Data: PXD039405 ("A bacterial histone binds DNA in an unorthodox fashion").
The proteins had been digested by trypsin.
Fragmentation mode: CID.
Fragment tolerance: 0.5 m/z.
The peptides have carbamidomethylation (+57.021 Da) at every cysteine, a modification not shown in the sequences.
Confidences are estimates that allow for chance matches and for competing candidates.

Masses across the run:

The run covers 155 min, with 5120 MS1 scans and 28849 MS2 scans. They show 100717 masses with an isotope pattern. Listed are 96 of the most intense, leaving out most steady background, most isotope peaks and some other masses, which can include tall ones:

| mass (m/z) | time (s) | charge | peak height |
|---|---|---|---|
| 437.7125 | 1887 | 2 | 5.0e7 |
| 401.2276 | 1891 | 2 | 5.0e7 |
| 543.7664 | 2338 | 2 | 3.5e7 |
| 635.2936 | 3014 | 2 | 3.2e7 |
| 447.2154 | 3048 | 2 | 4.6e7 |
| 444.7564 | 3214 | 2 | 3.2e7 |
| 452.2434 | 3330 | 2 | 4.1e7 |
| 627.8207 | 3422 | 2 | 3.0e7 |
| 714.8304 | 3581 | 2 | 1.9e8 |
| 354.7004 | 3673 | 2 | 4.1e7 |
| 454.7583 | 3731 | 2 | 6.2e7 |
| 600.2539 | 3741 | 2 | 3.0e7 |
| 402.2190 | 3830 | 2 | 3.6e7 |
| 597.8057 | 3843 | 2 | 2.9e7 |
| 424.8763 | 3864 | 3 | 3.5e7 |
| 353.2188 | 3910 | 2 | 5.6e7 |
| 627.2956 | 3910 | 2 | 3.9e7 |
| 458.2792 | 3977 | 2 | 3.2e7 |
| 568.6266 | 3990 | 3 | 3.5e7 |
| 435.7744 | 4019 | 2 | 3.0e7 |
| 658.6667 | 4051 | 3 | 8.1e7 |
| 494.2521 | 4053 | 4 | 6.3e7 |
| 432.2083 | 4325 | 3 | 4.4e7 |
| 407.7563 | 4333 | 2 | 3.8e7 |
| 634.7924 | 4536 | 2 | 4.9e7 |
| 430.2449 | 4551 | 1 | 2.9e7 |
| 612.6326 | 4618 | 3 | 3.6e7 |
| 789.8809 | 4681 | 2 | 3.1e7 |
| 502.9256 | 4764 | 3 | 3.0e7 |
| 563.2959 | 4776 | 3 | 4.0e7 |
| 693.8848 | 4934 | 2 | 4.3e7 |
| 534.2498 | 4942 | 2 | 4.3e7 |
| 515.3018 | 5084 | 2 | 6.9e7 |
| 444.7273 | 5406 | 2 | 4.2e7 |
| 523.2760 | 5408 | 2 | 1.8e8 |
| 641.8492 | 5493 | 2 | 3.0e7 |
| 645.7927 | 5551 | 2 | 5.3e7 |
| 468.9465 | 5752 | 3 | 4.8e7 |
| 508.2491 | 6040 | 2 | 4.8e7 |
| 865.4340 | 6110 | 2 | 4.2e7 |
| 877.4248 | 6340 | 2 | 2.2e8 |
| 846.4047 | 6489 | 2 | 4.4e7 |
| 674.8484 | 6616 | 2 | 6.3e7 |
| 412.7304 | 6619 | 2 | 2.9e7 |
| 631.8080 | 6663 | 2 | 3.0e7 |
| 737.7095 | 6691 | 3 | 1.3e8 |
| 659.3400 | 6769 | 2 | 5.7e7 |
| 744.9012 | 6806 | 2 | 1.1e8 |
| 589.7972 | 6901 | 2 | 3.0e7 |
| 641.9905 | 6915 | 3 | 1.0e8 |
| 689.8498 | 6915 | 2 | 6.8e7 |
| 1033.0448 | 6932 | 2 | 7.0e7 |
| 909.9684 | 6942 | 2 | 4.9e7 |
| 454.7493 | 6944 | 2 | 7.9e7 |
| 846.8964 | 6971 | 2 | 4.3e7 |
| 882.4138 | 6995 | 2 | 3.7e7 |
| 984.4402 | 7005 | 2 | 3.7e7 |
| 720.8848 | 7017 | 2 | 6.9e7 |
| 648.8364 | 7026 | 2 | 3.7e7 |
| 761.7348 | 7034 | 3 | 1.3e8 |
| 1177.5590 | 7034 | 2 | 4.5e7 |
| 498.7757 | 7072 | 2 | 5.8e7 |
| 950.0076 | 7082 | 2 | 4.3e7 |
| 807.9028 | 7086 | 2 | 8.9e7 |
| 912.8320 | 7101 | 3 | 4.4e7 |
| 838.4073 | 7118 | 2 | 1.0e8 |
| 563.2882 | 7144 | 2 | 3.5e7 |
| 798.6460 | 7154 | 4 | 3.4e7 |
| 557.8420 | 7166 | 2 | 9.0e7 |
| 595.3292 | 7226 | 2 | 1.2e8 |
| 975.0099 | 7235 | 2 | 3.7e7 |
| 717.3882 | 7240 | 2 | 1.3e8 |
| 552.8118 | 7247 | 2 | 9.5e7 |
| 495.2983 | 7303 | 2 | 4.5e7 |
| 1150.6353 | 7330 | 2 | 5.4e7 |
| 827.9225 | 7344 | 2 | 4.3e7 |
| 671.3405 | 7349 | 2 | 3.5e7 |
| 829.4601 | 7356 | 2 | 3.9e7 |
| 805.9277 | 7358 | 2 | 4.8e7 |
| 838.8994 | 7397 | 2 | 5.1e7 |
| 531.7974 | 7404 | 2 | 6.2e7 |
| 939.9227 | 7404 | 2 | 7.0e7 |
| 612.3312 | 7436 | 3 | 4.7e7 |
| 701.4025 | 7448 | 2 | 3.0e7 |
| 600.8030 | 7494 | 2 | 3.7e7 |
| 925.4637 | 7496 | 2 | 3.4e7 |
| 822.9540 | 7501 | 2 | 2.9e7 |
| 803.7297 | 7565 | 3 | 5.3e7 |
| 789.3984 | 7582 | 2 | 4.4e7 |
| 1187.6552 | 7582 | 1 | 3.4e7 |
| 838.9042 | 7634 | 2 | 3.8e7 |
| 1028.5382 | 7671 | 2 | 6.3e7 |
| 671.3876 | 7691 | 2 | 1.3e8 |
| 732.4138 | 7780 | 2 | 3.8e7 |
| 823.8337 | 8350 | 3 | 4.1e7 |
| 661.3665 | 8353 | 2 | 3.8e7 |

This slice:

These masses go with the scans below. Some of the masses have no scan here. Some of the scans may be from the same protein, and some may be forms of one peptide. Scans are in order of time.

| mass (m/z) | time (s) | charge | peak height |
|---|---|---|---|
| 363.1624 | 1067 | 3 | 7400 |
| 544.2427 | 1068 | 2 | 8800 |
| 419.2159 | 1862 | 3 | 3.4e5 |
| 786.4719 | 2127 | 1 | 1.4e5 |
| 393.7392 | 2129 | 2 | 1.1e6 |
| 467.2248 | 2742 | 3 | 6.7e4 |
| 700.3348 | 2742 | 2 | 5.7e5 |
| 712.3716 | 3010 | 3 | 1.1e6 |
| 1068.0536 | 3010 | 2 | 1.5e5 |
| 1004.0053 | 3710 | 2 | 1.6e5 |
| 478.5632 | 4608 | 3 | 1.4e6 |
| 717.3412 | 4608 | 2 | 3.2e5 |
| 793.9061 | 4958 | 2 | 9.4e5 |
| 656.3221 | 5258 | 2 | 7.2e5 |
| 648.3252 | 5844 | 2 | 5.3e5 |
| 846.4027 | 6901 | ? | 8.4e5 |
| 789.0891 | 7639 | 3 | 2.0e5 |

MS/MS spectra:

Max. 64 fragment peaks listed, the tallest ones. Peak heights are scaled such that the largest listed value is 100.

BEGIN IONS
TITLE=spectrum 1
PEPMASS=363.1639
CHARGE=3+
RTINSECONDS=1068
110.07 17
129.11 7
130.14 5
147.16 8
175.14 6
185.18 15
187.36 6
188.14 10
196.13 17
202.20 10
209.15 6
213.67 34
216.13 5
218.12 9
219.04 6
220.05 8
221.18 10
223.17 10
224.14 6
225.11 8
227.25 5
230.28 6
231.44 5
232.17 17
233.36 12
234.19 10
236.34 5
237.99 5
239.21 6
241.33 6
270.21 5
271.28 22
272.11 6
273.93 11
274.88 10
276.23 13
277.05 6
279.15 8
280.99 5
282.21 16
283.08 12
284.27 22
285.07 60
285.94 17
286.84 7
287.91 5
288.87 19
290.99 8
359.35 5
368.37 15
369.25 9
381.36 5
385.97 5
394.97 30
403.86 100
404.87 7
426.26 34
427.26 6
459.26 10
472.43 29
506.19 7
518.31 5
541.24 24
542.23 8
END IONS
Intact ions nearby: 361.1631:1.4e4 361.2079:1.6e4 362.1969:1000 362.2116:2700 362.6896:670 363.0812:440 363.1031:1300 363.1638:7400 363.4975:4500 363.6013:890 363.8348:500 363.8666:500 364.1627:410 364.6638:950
Candidate peptides: {"GSHAGHDGHGR": "99%"}
Identified fragments:
| m/z | ion |
|---|---|
| 403.86 | y_8^2+ |
| 213.67 | y_4^2+ |
| 426.26 | y_4 |
| 472.43 | y_9^2+ |
| 541.24 | y_5 |
| 271.28 | y_5^2+ |
| 232.17 | y_2 |
| 110.07 | H immonium |
| 282.21 | b_3 |
| 368.37 | y_7^2+ |
| 542.23 | y_5 13C |
| 175.14 | y_1 |
| 427.26 | y_4 13C |

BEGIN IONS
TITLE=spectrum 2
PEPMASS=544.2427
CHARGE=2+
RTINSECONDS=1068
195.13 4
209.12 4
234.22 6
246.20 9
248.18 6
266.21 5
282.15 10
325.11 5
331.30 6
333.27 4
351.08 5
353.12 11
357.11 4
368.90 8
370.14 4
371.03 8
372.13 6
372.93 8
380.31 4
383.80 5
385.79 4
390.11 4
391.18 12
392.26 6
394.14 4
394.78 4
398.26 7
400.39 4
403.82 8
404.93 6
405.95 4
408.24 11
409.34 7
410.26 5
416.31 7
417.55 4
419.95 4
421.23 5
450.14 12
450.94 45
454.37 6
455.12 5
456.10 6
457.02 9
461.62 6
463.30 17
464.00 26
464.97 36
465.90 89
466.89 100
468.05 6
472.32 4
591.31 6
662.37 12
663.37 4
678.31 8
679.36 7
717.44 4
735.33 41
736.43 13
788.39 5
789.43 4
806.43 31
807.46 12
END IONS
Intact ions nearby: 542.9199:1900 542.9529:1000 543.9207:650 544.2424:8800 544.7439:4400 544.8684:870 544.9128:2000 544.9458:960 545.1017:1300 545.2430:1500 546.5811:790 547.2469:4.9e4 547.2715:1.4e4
Candidate peptides: {"GSHAGHDGHGR": "99%"}
Identified fragments:
| m/z | ion |
|---|---|
| 735.33 | y_7 |
| 806.43 | y_8 |
| 463.30 | y_9-18^2+ |
| 736.43 | y_7 13C |
| 662.37 | b_7 |
| 807.46 | y_8 13C |
| 353.12 | b_4 |
| 408.24 | y_4-18 |
| 282.15 | b_3 |
| 678.31 | y_6 |
| 788.39 | y_8-18 |
| 325.11 | a_4 |
| 663.37 | b_7 13C |

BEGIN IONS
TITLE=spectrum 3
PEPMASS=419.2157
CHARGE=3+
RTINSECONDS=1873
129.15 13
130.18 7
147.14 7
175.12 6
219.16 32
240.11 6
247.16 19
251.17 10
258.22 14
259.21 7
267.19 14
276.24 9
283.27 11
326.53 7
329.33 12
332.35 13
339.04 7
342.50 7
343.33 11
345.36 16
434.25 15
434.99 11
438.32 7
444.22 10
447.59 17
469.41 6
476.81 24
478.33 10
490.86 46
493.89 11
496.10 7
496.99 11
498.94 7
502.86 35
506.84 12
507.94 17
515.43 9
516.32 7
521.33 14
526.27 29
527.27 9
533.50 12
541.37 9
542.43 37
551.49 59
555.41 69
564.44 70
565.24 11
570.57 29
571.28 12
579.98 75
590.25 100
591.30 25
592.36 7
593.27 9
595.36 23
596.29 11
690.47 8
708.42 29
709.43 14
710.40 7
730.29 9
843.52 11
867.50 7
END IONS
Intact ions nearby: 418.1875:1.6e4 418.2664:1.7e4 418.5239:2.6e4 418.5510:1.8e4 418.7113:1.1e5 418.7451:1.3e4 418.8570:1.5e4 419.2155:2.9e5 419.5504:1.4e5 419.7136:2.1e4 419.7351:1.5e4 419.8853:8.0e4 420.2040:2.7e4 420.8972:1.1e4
Candidate peptides: {"PGPHGFHIHEK": "99%"}
Identified fragments:
| m/z | ion |
|---|---|
| 579.98 | y_10^2+ |
| 555.41 | b_10^2+ |
| 551.49 | y_9^2+ |
| 490.86 | b_9^2+ |
| 542.43 | y_9-18^2+ |
| 502.86 | y_8^2+ |
| 526.27 | y_4 |
| 434.25 | y_7^2+ |
| 258.22 | y_2-18 |
| 129.15 | y_1-18 |
| 332.35 | y_5^2+ |
| 843.52 | b_8 |
| 527.27 | y_4 13C |
| 730.29 | b_7 |
| 593.27 | b_6 |
| 276.24 | y_2 |
| 147.14 | y_1 |
| 867.50 | y_7 |

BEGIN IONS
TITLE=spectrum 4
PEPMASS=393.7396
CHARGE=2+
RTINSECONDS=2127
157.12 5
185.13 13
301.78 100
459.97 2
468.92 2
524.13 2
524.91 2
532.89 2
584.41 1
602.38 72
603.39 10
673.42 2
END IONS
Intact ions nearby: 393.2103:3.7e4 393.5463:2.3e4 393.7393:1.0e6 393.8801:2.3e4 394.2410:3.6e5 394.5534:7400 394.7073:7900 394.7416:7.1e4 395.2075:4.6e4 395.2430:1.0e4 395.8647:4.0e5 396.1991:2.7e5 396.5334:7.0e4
Candidate peptides: {"IAPTVSAK": "90%"}
Identified fragments:
| m/z | ion |
|---|---|
| 301.78 | y_6^2+ |
| 602.38 | y_6 |
| 185.13 | b_2 |
| 603.39 | y_6 13C |
| 157.12 | a_2 |
| 673.42 | y_7 |
| 584.41 | y_6-18 |

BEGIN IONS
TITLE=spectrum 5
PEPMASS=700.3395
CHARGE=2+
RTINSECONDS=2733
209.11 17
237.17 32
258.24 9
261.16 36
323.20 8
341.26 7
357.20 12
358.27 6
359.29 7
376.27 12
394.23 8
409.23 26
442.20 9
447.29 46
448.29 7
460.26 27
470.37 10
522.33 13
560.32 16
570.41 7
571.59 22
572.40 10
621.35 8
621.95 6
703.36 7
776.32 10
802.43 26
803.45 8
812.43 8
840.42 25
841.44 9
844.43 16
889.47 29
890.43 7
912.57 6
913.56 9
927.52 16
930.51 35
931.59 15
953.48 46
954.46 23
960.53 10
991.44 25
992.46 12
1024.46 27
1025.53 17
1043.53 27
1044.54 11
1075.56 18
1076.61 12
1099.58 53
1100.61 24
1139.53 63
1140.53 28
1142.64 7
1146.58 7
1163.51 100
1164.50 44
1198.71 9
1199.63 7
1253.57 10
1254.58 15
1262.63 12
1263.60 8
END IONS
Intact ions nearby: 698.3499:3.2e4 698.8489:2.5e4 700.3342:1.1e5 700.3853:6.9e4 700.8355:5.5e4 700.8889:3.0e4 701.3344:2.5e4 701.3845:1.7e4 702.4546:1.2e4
Candidate peptides: {"HVGDM[Oxidation]GNLIADNK": "99%"}
Identified fragments:
| m/z | ion |
|---|---|
| 1163.51 | y_11 |
| 1139.53 | b_11 |
| 447.29 | y_4 |
| 953.48 | b_9 |
| 1164.50 | y_11 13C |
| 261.16 | y_2 |
| 237.17 | b_2 |
| 1140.53 | b_11 13C |
| 1024.46 | b_10 |
| 409.23 | b_4 |
| 840.42 | b_8 |
| 991.44 | y_9 |
| 954.46 | b_9 13C |
| 209.11 | a_2 |
| 1025.53 | b_10 13C |
| 560.32 | y_5 |
| 844.43 | y_8 |
| 376.27 | y_3 |
| 1262.63 | y_12 |
| 992.46 | y_9 13C |
| 1253.57 | b_12 |
| 841.44 | b_8 13C |
| 394.23 | y_7^2+ |
| 812.43 | a_8 |
| 1263.60 | y_12 13C |
| 570.41 | b_11^2+ |
| 448.29 | y_4 13C |
| 359.29 | y_3-17 |
| 1146.58 | y_11-17 |

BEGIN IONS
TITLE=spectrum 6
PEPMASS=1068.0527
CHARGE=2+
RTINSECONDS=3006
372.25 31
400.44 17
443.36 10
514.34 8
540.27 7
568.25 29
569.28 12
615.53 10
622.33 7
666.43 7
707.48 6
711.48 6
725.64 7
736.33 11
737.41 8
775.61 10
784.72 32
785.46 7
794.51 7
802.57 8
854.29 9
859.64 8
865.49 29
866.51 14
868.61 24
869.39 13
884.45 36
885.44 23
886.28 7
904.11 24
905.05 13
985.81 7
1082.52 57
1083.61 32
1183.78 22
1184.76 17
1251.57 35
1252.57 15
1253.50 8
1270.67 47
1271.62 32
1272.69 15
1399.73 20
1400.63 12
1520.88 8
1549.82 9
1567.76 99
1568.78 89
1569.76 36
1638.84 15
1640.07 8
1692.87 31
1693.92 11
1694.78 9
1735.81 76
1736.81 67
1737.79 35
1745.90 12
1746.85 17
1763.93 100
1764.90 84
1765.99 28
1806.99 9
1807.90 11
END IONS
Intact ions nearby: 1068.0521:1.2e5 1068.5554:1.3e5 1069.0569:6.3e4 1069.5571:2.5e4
Candidate peptides: {"KAEAPAPAESTPTPTATAAPQK": "99%"}
Identified fragments:
| m/z | ion |
|---|---|
| 1763.93 | b_19 |
| 1567.76 | y_16 |
| 1568.78 | y_16 13C |
| 1764.90 | b_19 13C |
| 1735.81 | y_18 |
| 1736.81 | y_18 13C |
| 1082.52 | y_11 |
| 1270.67 | y_13 |
| 884.45 | y_9 |
| 1251.57 | b_13 |
| 1083.61 | y_11 13C |
| 1271.62 | y_13 13C |
| 784.72 | y_16^2+ |
| 1692.87 | b_18 |
| 372.25 | y_3 |
| 865.49 | b_9 |
| 568.25 | b_6 |
| 868.61 | y_18^2+ |
| 904.11 | y_19^2+ |
| 885.44 | y_9 13C |
| 1183.78 | y_12 |
| 1399.73 | y_14 |
| 1746.85 | b_19-17 |
| 1184.76 | y_12 13C |
| 1638.84 | y_17 |
| 1252.57 | b_13 13C |
| 569.28 | b_6 13C |
| 1400.63 | y_14 13C |
| 1745.90 | b_19-18 |
| 736.33 | b_8 |
| 1693.92 | b_18 13C |
| 1807.90 | y_19 13C |
| 443.36 | y_4 |
| 775.61 | y_16-18^2+ |
| 615.53 | y_6 |
| 1549.82 | y_16-18 |
| 1806.99 | y_19 |
| 1520.88 | b_16 |
| 514.34 | y_5 |
| 859.64 | y_18-18^2+ |
| 725.64 | b_15^2+ |
| 540.27 | a_6 |

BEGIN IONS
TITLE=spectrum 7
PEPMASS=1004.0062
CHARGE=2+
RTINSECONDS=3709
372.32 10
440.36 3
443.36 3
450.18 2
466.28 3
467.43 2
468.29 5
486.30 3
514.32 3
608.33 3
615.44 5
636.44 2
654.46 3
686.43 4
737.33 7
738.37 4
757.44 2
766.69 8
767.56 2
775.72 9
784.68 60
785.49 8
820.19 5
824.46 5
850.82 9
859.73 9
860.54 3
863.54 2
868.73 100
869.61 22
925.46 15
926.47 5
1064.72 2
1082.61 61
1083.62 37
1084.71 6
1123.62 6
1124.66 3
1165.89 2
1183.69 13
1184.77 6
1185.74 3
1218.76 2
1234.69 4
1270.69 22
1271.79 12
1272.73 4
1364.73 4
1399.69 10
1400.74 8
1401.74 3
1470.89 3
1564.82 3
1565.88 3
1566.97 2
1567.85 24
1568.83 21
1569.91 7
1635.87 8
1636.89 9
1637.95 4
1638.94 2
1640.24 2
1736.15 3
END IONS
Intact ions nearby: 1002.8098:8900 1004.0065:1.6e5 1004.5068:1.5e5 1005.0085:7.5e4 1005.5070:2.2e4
Against scan 6, the neutral mass is about 128.09 Da lighter. Shared peaks include that scan's y_6, y_11, y_12, y_13, y_14, y_16, y_16^2+ and y_18^2+. Moved by the same mass: scan 6's b_6 to 440.36 (b_5 here), b_8 to 608.33 (b_7 here), b_9 to 737.33 (b_8 here), b_13 to 1123.62 (b_12 here), b_18 to 1564.82 (b_17 here).
Candidate peptides: {"AEAPAPAESTPTPTATAAPQK": "99%"}
Identified fragments:
| m/z | ion |
|---|---|
| 868.73 | y_18^2+ |
| 1082.61 | y_11 |
| 784.68 | y_16^2+ |
| 1083.62 | y_11 13C |
| 1567.85 | y_16 |
| 1270.69 | y_13 |
| 1568.83 | y_16 13C |
| 925.46 | b_10 |
| 1183.69 | y_12 |
| 1271.79 | y_13 13C |
| 372.32 | y_3 |
| 1399.69 | y_14 |
| 775.72 | y_16-18^2+ |
| 1636.89 | b_18 13C |
| 859.73 | y_18-18^2+ |
| 1635.87 | b_18 |
| 1400.74 | y_14 13C |
| 737.33 | b_8 |
| 1184.77 | y_12 13C |
| 1123.62 | b_12 |
| 615.44 | y_6 |
| 824.46 | b_9 |
| 820.19 | y_17^2+ |
| 926.47 | b_10 13C |
| 1364.73 | a_15 |
| 738.37 | b_8 13C |
| 686.43 | y_7 |
| 443.36 | y_4 |
| 1124.66 | b_12 13C |
| 1564.82 | b_17 |
| 514.32 | y_5 |
| 1470.89 | y_15 |
| 1565.88 | b_17 13C |
| 440.36 | b_5 |
| 608.33 | b_7 |
| 1064.72 | y_11-18 |

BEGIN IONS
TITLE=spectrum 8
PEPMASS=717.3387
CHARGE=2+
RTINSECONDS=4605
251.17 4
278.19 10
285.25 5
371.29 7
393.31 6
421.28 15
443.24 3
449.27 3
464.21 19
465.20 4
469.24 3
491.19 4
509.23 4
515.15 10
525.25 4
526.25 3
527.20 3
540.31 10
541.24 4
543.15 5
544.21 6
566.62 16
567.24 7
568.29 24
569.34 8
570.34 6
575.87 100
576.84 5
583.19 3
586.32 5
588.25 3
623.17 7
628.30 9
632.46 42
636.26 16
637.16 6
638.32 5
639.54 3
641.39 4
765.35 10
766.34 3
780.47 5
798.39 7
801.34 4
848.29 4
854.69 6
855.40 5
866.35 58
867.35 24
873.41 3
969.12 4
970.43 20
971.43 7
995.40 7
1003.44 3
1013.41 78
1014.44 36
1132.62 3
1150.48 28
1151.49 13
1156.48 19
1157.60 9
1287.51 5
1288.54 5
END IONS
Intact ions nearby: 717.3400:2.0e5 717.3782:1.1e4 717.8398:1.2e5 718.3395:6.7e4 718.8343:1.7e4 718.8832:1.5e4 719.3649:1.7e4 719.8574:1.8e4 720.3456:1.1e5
Candidate peptides: {"GIIHFTEGDGEMK": "99%"}
Identified fragments:
| m/z | ion |
|---|---|
| 575.87 | y_10^2+ |
| 1013.41 | y_9 |
| 866.35 | y_8 |
| 632.46 | y_11^2+ |
| 1014.44 | y_9 13C |
| 1150.48 | y_10 |
| 568.29 | b_5 |
| 867.35 | y_8 13C |
| 970.43 | b_9 |
| 464.21 | y_4 |
| 1156.48 | b_11 |
| 636.26 | y_6 |
| 421.28 | b_4 |
| 1151.49 | y_10 13C |
| 765.35 | y_7 |
| 278.19 | y_2 |
| 540.31 | a_5 |
| 1157.60 | b_11 13C |
| 569.34 | b_5 13C |
| 971.43 | b_9 13C |
| 798.39 | b_7 |
| 995.40 | y_9-18 |
| 393.31 | a_4 |
| 637.16 | y_6 13C |
| 780.47 | b_7-18 |
| 1287.51 | b_12 |
| 1288.54 | b_12 13C |
| 855.40 | b_8 |
| 848.29 | y_8-18 |
| 465.20 | y_4 13C |
| 641.39 | a_6 |
| 766.34 | y_7 13C |

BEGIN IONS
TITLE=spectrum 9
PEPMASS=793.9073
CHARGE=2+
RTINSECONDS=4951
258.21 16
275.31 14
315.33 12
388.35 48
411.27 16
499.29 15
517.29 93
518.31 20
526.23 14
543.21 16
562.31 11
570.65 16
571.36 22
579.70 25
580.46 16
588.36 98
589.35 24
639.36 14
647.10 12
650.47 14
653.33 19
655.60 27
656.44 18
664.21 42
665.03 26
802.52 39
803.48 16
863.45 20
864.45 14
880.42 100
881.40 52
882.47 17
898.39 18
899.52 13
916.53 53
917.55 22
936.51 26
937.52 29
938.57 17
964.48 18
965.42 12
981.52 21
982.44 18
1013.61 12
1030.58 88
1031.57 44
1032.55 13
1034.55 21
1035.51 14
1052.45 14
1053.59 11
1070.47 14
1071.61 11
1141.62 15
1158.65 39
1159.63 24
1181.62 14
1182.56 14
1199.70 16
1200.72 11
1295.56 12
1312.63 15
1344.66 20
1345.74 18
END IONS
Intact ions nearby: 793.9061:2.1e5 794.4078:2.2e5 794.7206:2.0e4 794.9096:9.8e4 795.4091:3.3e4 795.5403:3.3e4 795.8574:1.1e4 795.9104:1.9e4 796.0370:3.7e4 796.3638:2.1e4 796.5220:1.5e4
Candidate peptides: {"EIGEQNNLTAEIQK": "99%"}
Identified fragments:
| m/z | ion |
|---|---|
| 880.42 | b_8-18 |
| 588.36 | y_5 |
| 517.29 | y_4 |
| 1030.58 | y_9 |
| 916.53 | y_8 |
| 881.40 | b_8-18 13C |
| 388.35 | y_3 |
| 1031.57 | y_9 13C |
| 802.52 | y_7 |
| 1158.65 | y_10 |
| 589.35 | y_5 13C |
| 1159.63 | y_10 13C |
| 571.36 | y_5-17 |
| 917.55 | y_8 13C |
| 981.52 | b_9-18 |
| 518.31 | y_4 13C |
| 1344.66 | y_12 |
| 653.33 | b_6-18 |
| 898.39 | b_8 |
| 1345.74 | y_12 13C |
| 258.21 | y_2-17 |
| 803.48 | y_7 13C |
| 1199.70 | b_11 |
| 411.27 | b_4-18 |
| 499.29 | y_4-18 |
| 1312.63 | b_12 |
| 1141.62 | y_10-17 |
| 275.31 | y_2 |
| 1181.62 | b_11-18 |
| 1052.45 | b_10-18 |
| 1070.47 | b_10 |
| 1295.56 | b_12-17 |
| 1200.72 | b_11 13C |
| 1071.61 | b_10 13C |
| 1053.59 | b_10-18 13C |

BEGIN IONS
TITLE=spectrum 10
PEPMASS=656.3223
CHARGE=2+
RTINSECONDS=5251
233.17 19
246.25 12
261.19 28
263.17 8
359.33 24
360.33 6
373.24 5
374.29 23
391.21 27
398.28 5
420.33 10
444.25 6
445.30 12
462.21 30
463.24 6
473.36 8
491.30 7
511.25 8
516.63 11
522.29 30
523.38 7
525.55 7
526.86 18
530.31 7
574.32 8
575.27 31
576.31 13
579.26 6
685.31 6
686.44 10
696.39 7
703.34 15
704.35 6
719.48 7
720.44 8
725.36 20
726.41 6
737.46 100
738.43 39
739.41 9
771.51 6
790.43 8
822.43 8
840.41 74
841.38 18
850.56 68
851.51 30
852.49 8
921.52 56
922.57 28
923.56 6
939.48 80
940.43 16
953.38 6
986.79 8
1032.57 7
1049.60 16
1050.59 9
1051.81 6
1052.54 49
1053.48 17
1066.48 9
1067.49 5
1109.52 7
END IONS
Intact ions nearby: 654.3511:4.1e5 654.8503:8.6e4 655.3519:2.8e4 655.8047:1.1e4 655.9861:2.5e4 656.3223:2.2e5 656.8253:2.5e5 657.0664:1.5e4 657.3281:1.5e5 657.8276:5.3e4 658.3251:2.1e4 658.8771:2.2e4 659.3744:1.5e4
Candidate peptides: {"M[Oxidation]DQALQSYLAR": "99%"}
Identified fragments:
| m/z | ion |
|---|---|
| 737.46 | y_6 |
| 850.56 | y_7 |
| 921.52 | y_8 |
| 738.43 | y_6 13C |
| 575.27 | b_5 |
| 462.21 | b_4 |
| 851.51 | y_7 13C |
| 522.29 | y_4 |
| 922.57 | y_8 13C |
| 391.21 | b_3 |
| 359.33 | y_3 |
| 1049.60 | y_9 |
| 703.34 | b_6 |
| 576.31 | b_5 13C |
| 246.25 | y_2 |
| 445.30 | b_4-17 |
| 1050.59 | y_9 13C |
| 1066.48 | b_9 |
| 720.44 | y_6-17 |
| 263.17 | b_2 |
| 790.43 | b_7 |
| 1032.57 | y_9-17 |
| 1109.52 | a_10 |
| 523.38 | y_4 13C |
| 525.55 | y_9^2+ |
| 719.48 | y_6-18 |
| 463.24 | b_4 13C |
| 685.31 | b_6-18 |
| 953.38 | b_8 |
| 360.33 | y_3 13C |
| 704.35 | b_6 13C |
| 444.25 | b_4-18 |
| 373.24 | b_3-18 |
| 1067.49 | b_9 13C |

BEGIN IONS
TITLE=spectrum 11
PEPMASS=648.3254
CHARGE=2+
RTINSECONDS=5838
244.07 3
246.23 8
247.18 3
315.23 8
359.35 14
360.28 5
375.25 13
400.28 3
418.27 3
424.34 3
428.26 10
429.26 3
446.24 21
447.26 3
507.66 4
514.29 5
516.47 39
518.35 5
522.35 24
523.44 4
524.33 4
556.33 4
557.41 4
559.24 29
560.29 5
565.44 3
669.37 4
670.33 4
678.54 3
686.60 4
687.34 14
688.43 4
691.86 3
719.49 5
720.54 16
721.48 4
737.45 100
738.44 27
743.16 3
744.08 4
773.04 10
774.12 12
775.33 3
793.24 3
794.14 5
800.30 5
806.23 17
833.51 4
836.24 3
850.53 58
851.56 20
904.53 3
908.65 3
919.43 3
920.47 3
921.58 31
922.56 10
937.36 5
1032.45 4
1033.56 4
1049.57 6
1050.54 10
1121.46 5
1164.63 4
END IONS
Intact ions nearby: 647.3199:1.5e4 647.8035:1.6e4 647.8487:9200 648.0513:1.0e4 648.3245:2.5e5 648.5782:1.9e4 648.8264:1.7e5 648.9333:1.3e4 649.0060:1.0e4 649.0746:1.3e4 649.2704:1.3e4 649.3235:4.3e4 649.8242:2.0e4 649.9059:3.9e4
Against scan 10, the neutral mass is about 15.99 Da lighter. The peaks in common include scan 10's y_2, y_3, y_4, y_6, y_7, y_8 and y_9. Shifted by that mass: that scan's b_3 to 375.25, b_4 to 446.24, b_5 to 559.24, b_6 to 687.34, b_8 to 937.36.
Candidate peptides: {"MDQALQSYLAR": "99%"}
Identified fragments:
| m/z | ion |
|---|---|
| 737.45 | y_6 |
| 850.53 | y_7 |
| 516.47 | y_9-18^2+ |
| 921.58 | y_8 |
| 559.24 | b_5 |
| 738.44 | y_6 13C |
| 522.35 | y_4 |
| 446.24 | b_4 |
| 851.56 | y_7 13C |
| 359.35 | y_3 |
| 687.34 | b_6 |
| 375.25 | b_3 |
| 922.56 | y_8 13C |
| 428.26 | b_4-18 |
| 1050.54 | b_9 |
| 246.23 | y_2 |
| 1049.57 | y_9 |
| 719.49 | y_6-18 |
| 560.29 | b_5 13C |
| 1121.46 | b_10 |
| 937.36 | b_8 |
| 360.28 | y_3 13C |
| 523.44 | y_4 13C |
| 833.51 | y_7-17 |
| 1164.63 | y_10 |
| 688.43 | b_6 13C |
| 669.37 | b_6-18 |
| 920.47 | b_8-17 |
| 904.53 | y_8-17 |
| 919.43 | b_8-18 |
| 447.26 | b_4 13C |
| 418.27 | a_4 |

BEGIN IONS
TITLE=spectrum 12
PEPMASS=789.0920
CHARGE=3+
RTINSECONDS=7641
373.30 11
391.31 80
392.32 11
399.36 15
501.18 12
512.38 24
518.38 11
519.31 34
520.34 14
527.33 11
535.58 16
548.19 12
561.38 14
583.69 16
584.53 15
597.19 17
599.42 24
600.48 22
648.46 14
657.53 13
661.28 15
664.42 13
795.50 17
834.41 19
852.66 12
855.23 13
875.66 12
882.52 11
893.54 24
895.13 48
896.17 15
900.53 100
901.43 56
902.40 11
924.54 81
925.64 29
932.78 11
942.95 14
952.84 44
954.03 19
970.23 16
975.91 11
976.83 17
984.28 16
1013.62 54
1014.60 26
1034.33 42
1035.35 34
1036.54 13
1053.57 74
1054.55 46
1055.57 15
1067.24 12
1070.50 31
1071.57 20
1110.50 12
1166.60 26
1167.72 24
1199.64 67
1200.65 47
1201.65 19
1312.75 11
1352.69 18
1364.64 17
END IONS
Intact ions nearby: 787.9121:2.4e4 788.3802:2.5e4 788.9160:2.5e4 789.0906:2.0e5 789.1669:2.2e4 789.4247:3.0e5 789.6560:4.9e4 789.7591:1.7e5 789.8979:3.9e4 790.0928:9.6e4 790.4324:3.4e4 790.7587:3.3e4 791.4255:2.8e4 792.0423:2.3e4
Candidate peptides: {"RIELSWDLGELEEIYKPFK": "99%"}
Identified fragments:
| m/z | ion |
|---|---|
| 900.53 | b_7 |
| 924.54 | y_7 |
| 391.31 | y_3 |
| 1053.57 | y_8 |
| 1199.64 | b_10 |
| 901.43 | b_7 13C |
| 1013.62 | b_8 |
| 1200.65 | b_10 13C |
| 1054.55 | y_8 13C |
| 519.31 | y_4 |
| 1070.50 | b_9 |
| 925.64 | y_7 13C |
| 1166.60 | y_9 |
| 1014.60 | b_8 13C |
| 1167.72 | y_9 13C |
| 512.38 | b_4 |
| 599.42 | b_5 |
| 1071.57 | b_9 13C |
| 1352.69 | y_11 |
| 795.50 | y_6 |
| 984.28 | y_16^2+ |
| 399.36 | b_3 |
| 520.34 | y_4 13C |
| 664.42 | y_5-18 |
| 1312.75 | b_11 |
| 882.52 | b_7-18 |
| 392.32 | y_3 13C |

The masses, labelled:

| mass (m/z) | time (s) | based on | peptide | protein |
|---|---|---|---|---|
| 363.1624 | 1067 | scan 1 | GSHAGHDGHGR | sodC |
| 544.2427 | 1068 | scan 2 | GSHAGHDGHGR | sodC |
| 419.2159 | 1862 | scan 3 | PGPHGFHIHEK | sodC |
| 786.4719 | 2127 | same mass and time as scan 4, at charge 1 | IAPTVSAK | S1 motif domain-containing protein (Q6MPA5) |
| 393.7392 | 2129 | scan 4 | IAPTVSAK | S1 motif domain-containing protein (Q6MPA5) |
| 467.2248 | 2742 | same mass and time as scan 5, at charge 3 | HVGDM[Oxidation]GNLIADNK | sodC |
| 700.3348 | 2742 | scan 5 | HVGDM[Oxidation]GNLIADNK | sodC |
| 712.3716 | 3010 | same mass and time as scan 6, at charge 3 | KAEAPAPAESTPTPTATAAPQK | sodC |
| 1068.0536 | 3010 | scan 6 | KAEAPAPAESTPTPTATAAPQK | sodC |
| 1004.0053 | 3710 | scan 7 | AEAPAPAESTPTPTATAAPQK | sodC |
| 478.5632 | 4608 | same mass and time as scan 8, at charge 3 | GIIHFTEGDGEMK | sodC |
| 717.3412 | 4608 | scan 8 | GIIHFTEGDGEMK | sodC |
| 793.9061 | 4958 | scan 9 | EIGEQNNLTAEIQK | S1 motif domain-containing protein (Q6MPA5) |
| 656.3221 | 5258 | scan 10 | M[Oxidation]DQALQSYLAR | S1 motif domain-containing protein (Q6MPA5) |
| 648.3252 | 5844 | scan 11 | MDQALQSYLAR | S1 motif domain-containing protein (Q6MPA5) |
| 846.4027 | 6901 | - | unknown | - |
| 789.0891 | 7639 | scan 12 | RIELSWDLGELEEIYKPFK | S1 motif domain-containing protein (Q6MPA5) |

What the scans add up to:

- Scans 1, 2, 3, 5, 6, 7 and 8: 6 peptides of Superoxide dismutase [Cu-Zn] (sodC, Q6MR06). These scans cover residues 23-44, 59-71, 81-91 and 111-134 of its 189 residues.
- Scans 4, 9, 10, 11 and 12: 4 peptides of S1 motif domain-containing protein (Bd0954, Q6MPA5). These scans cover residues 1-19 and 76-108 of its 780 residues.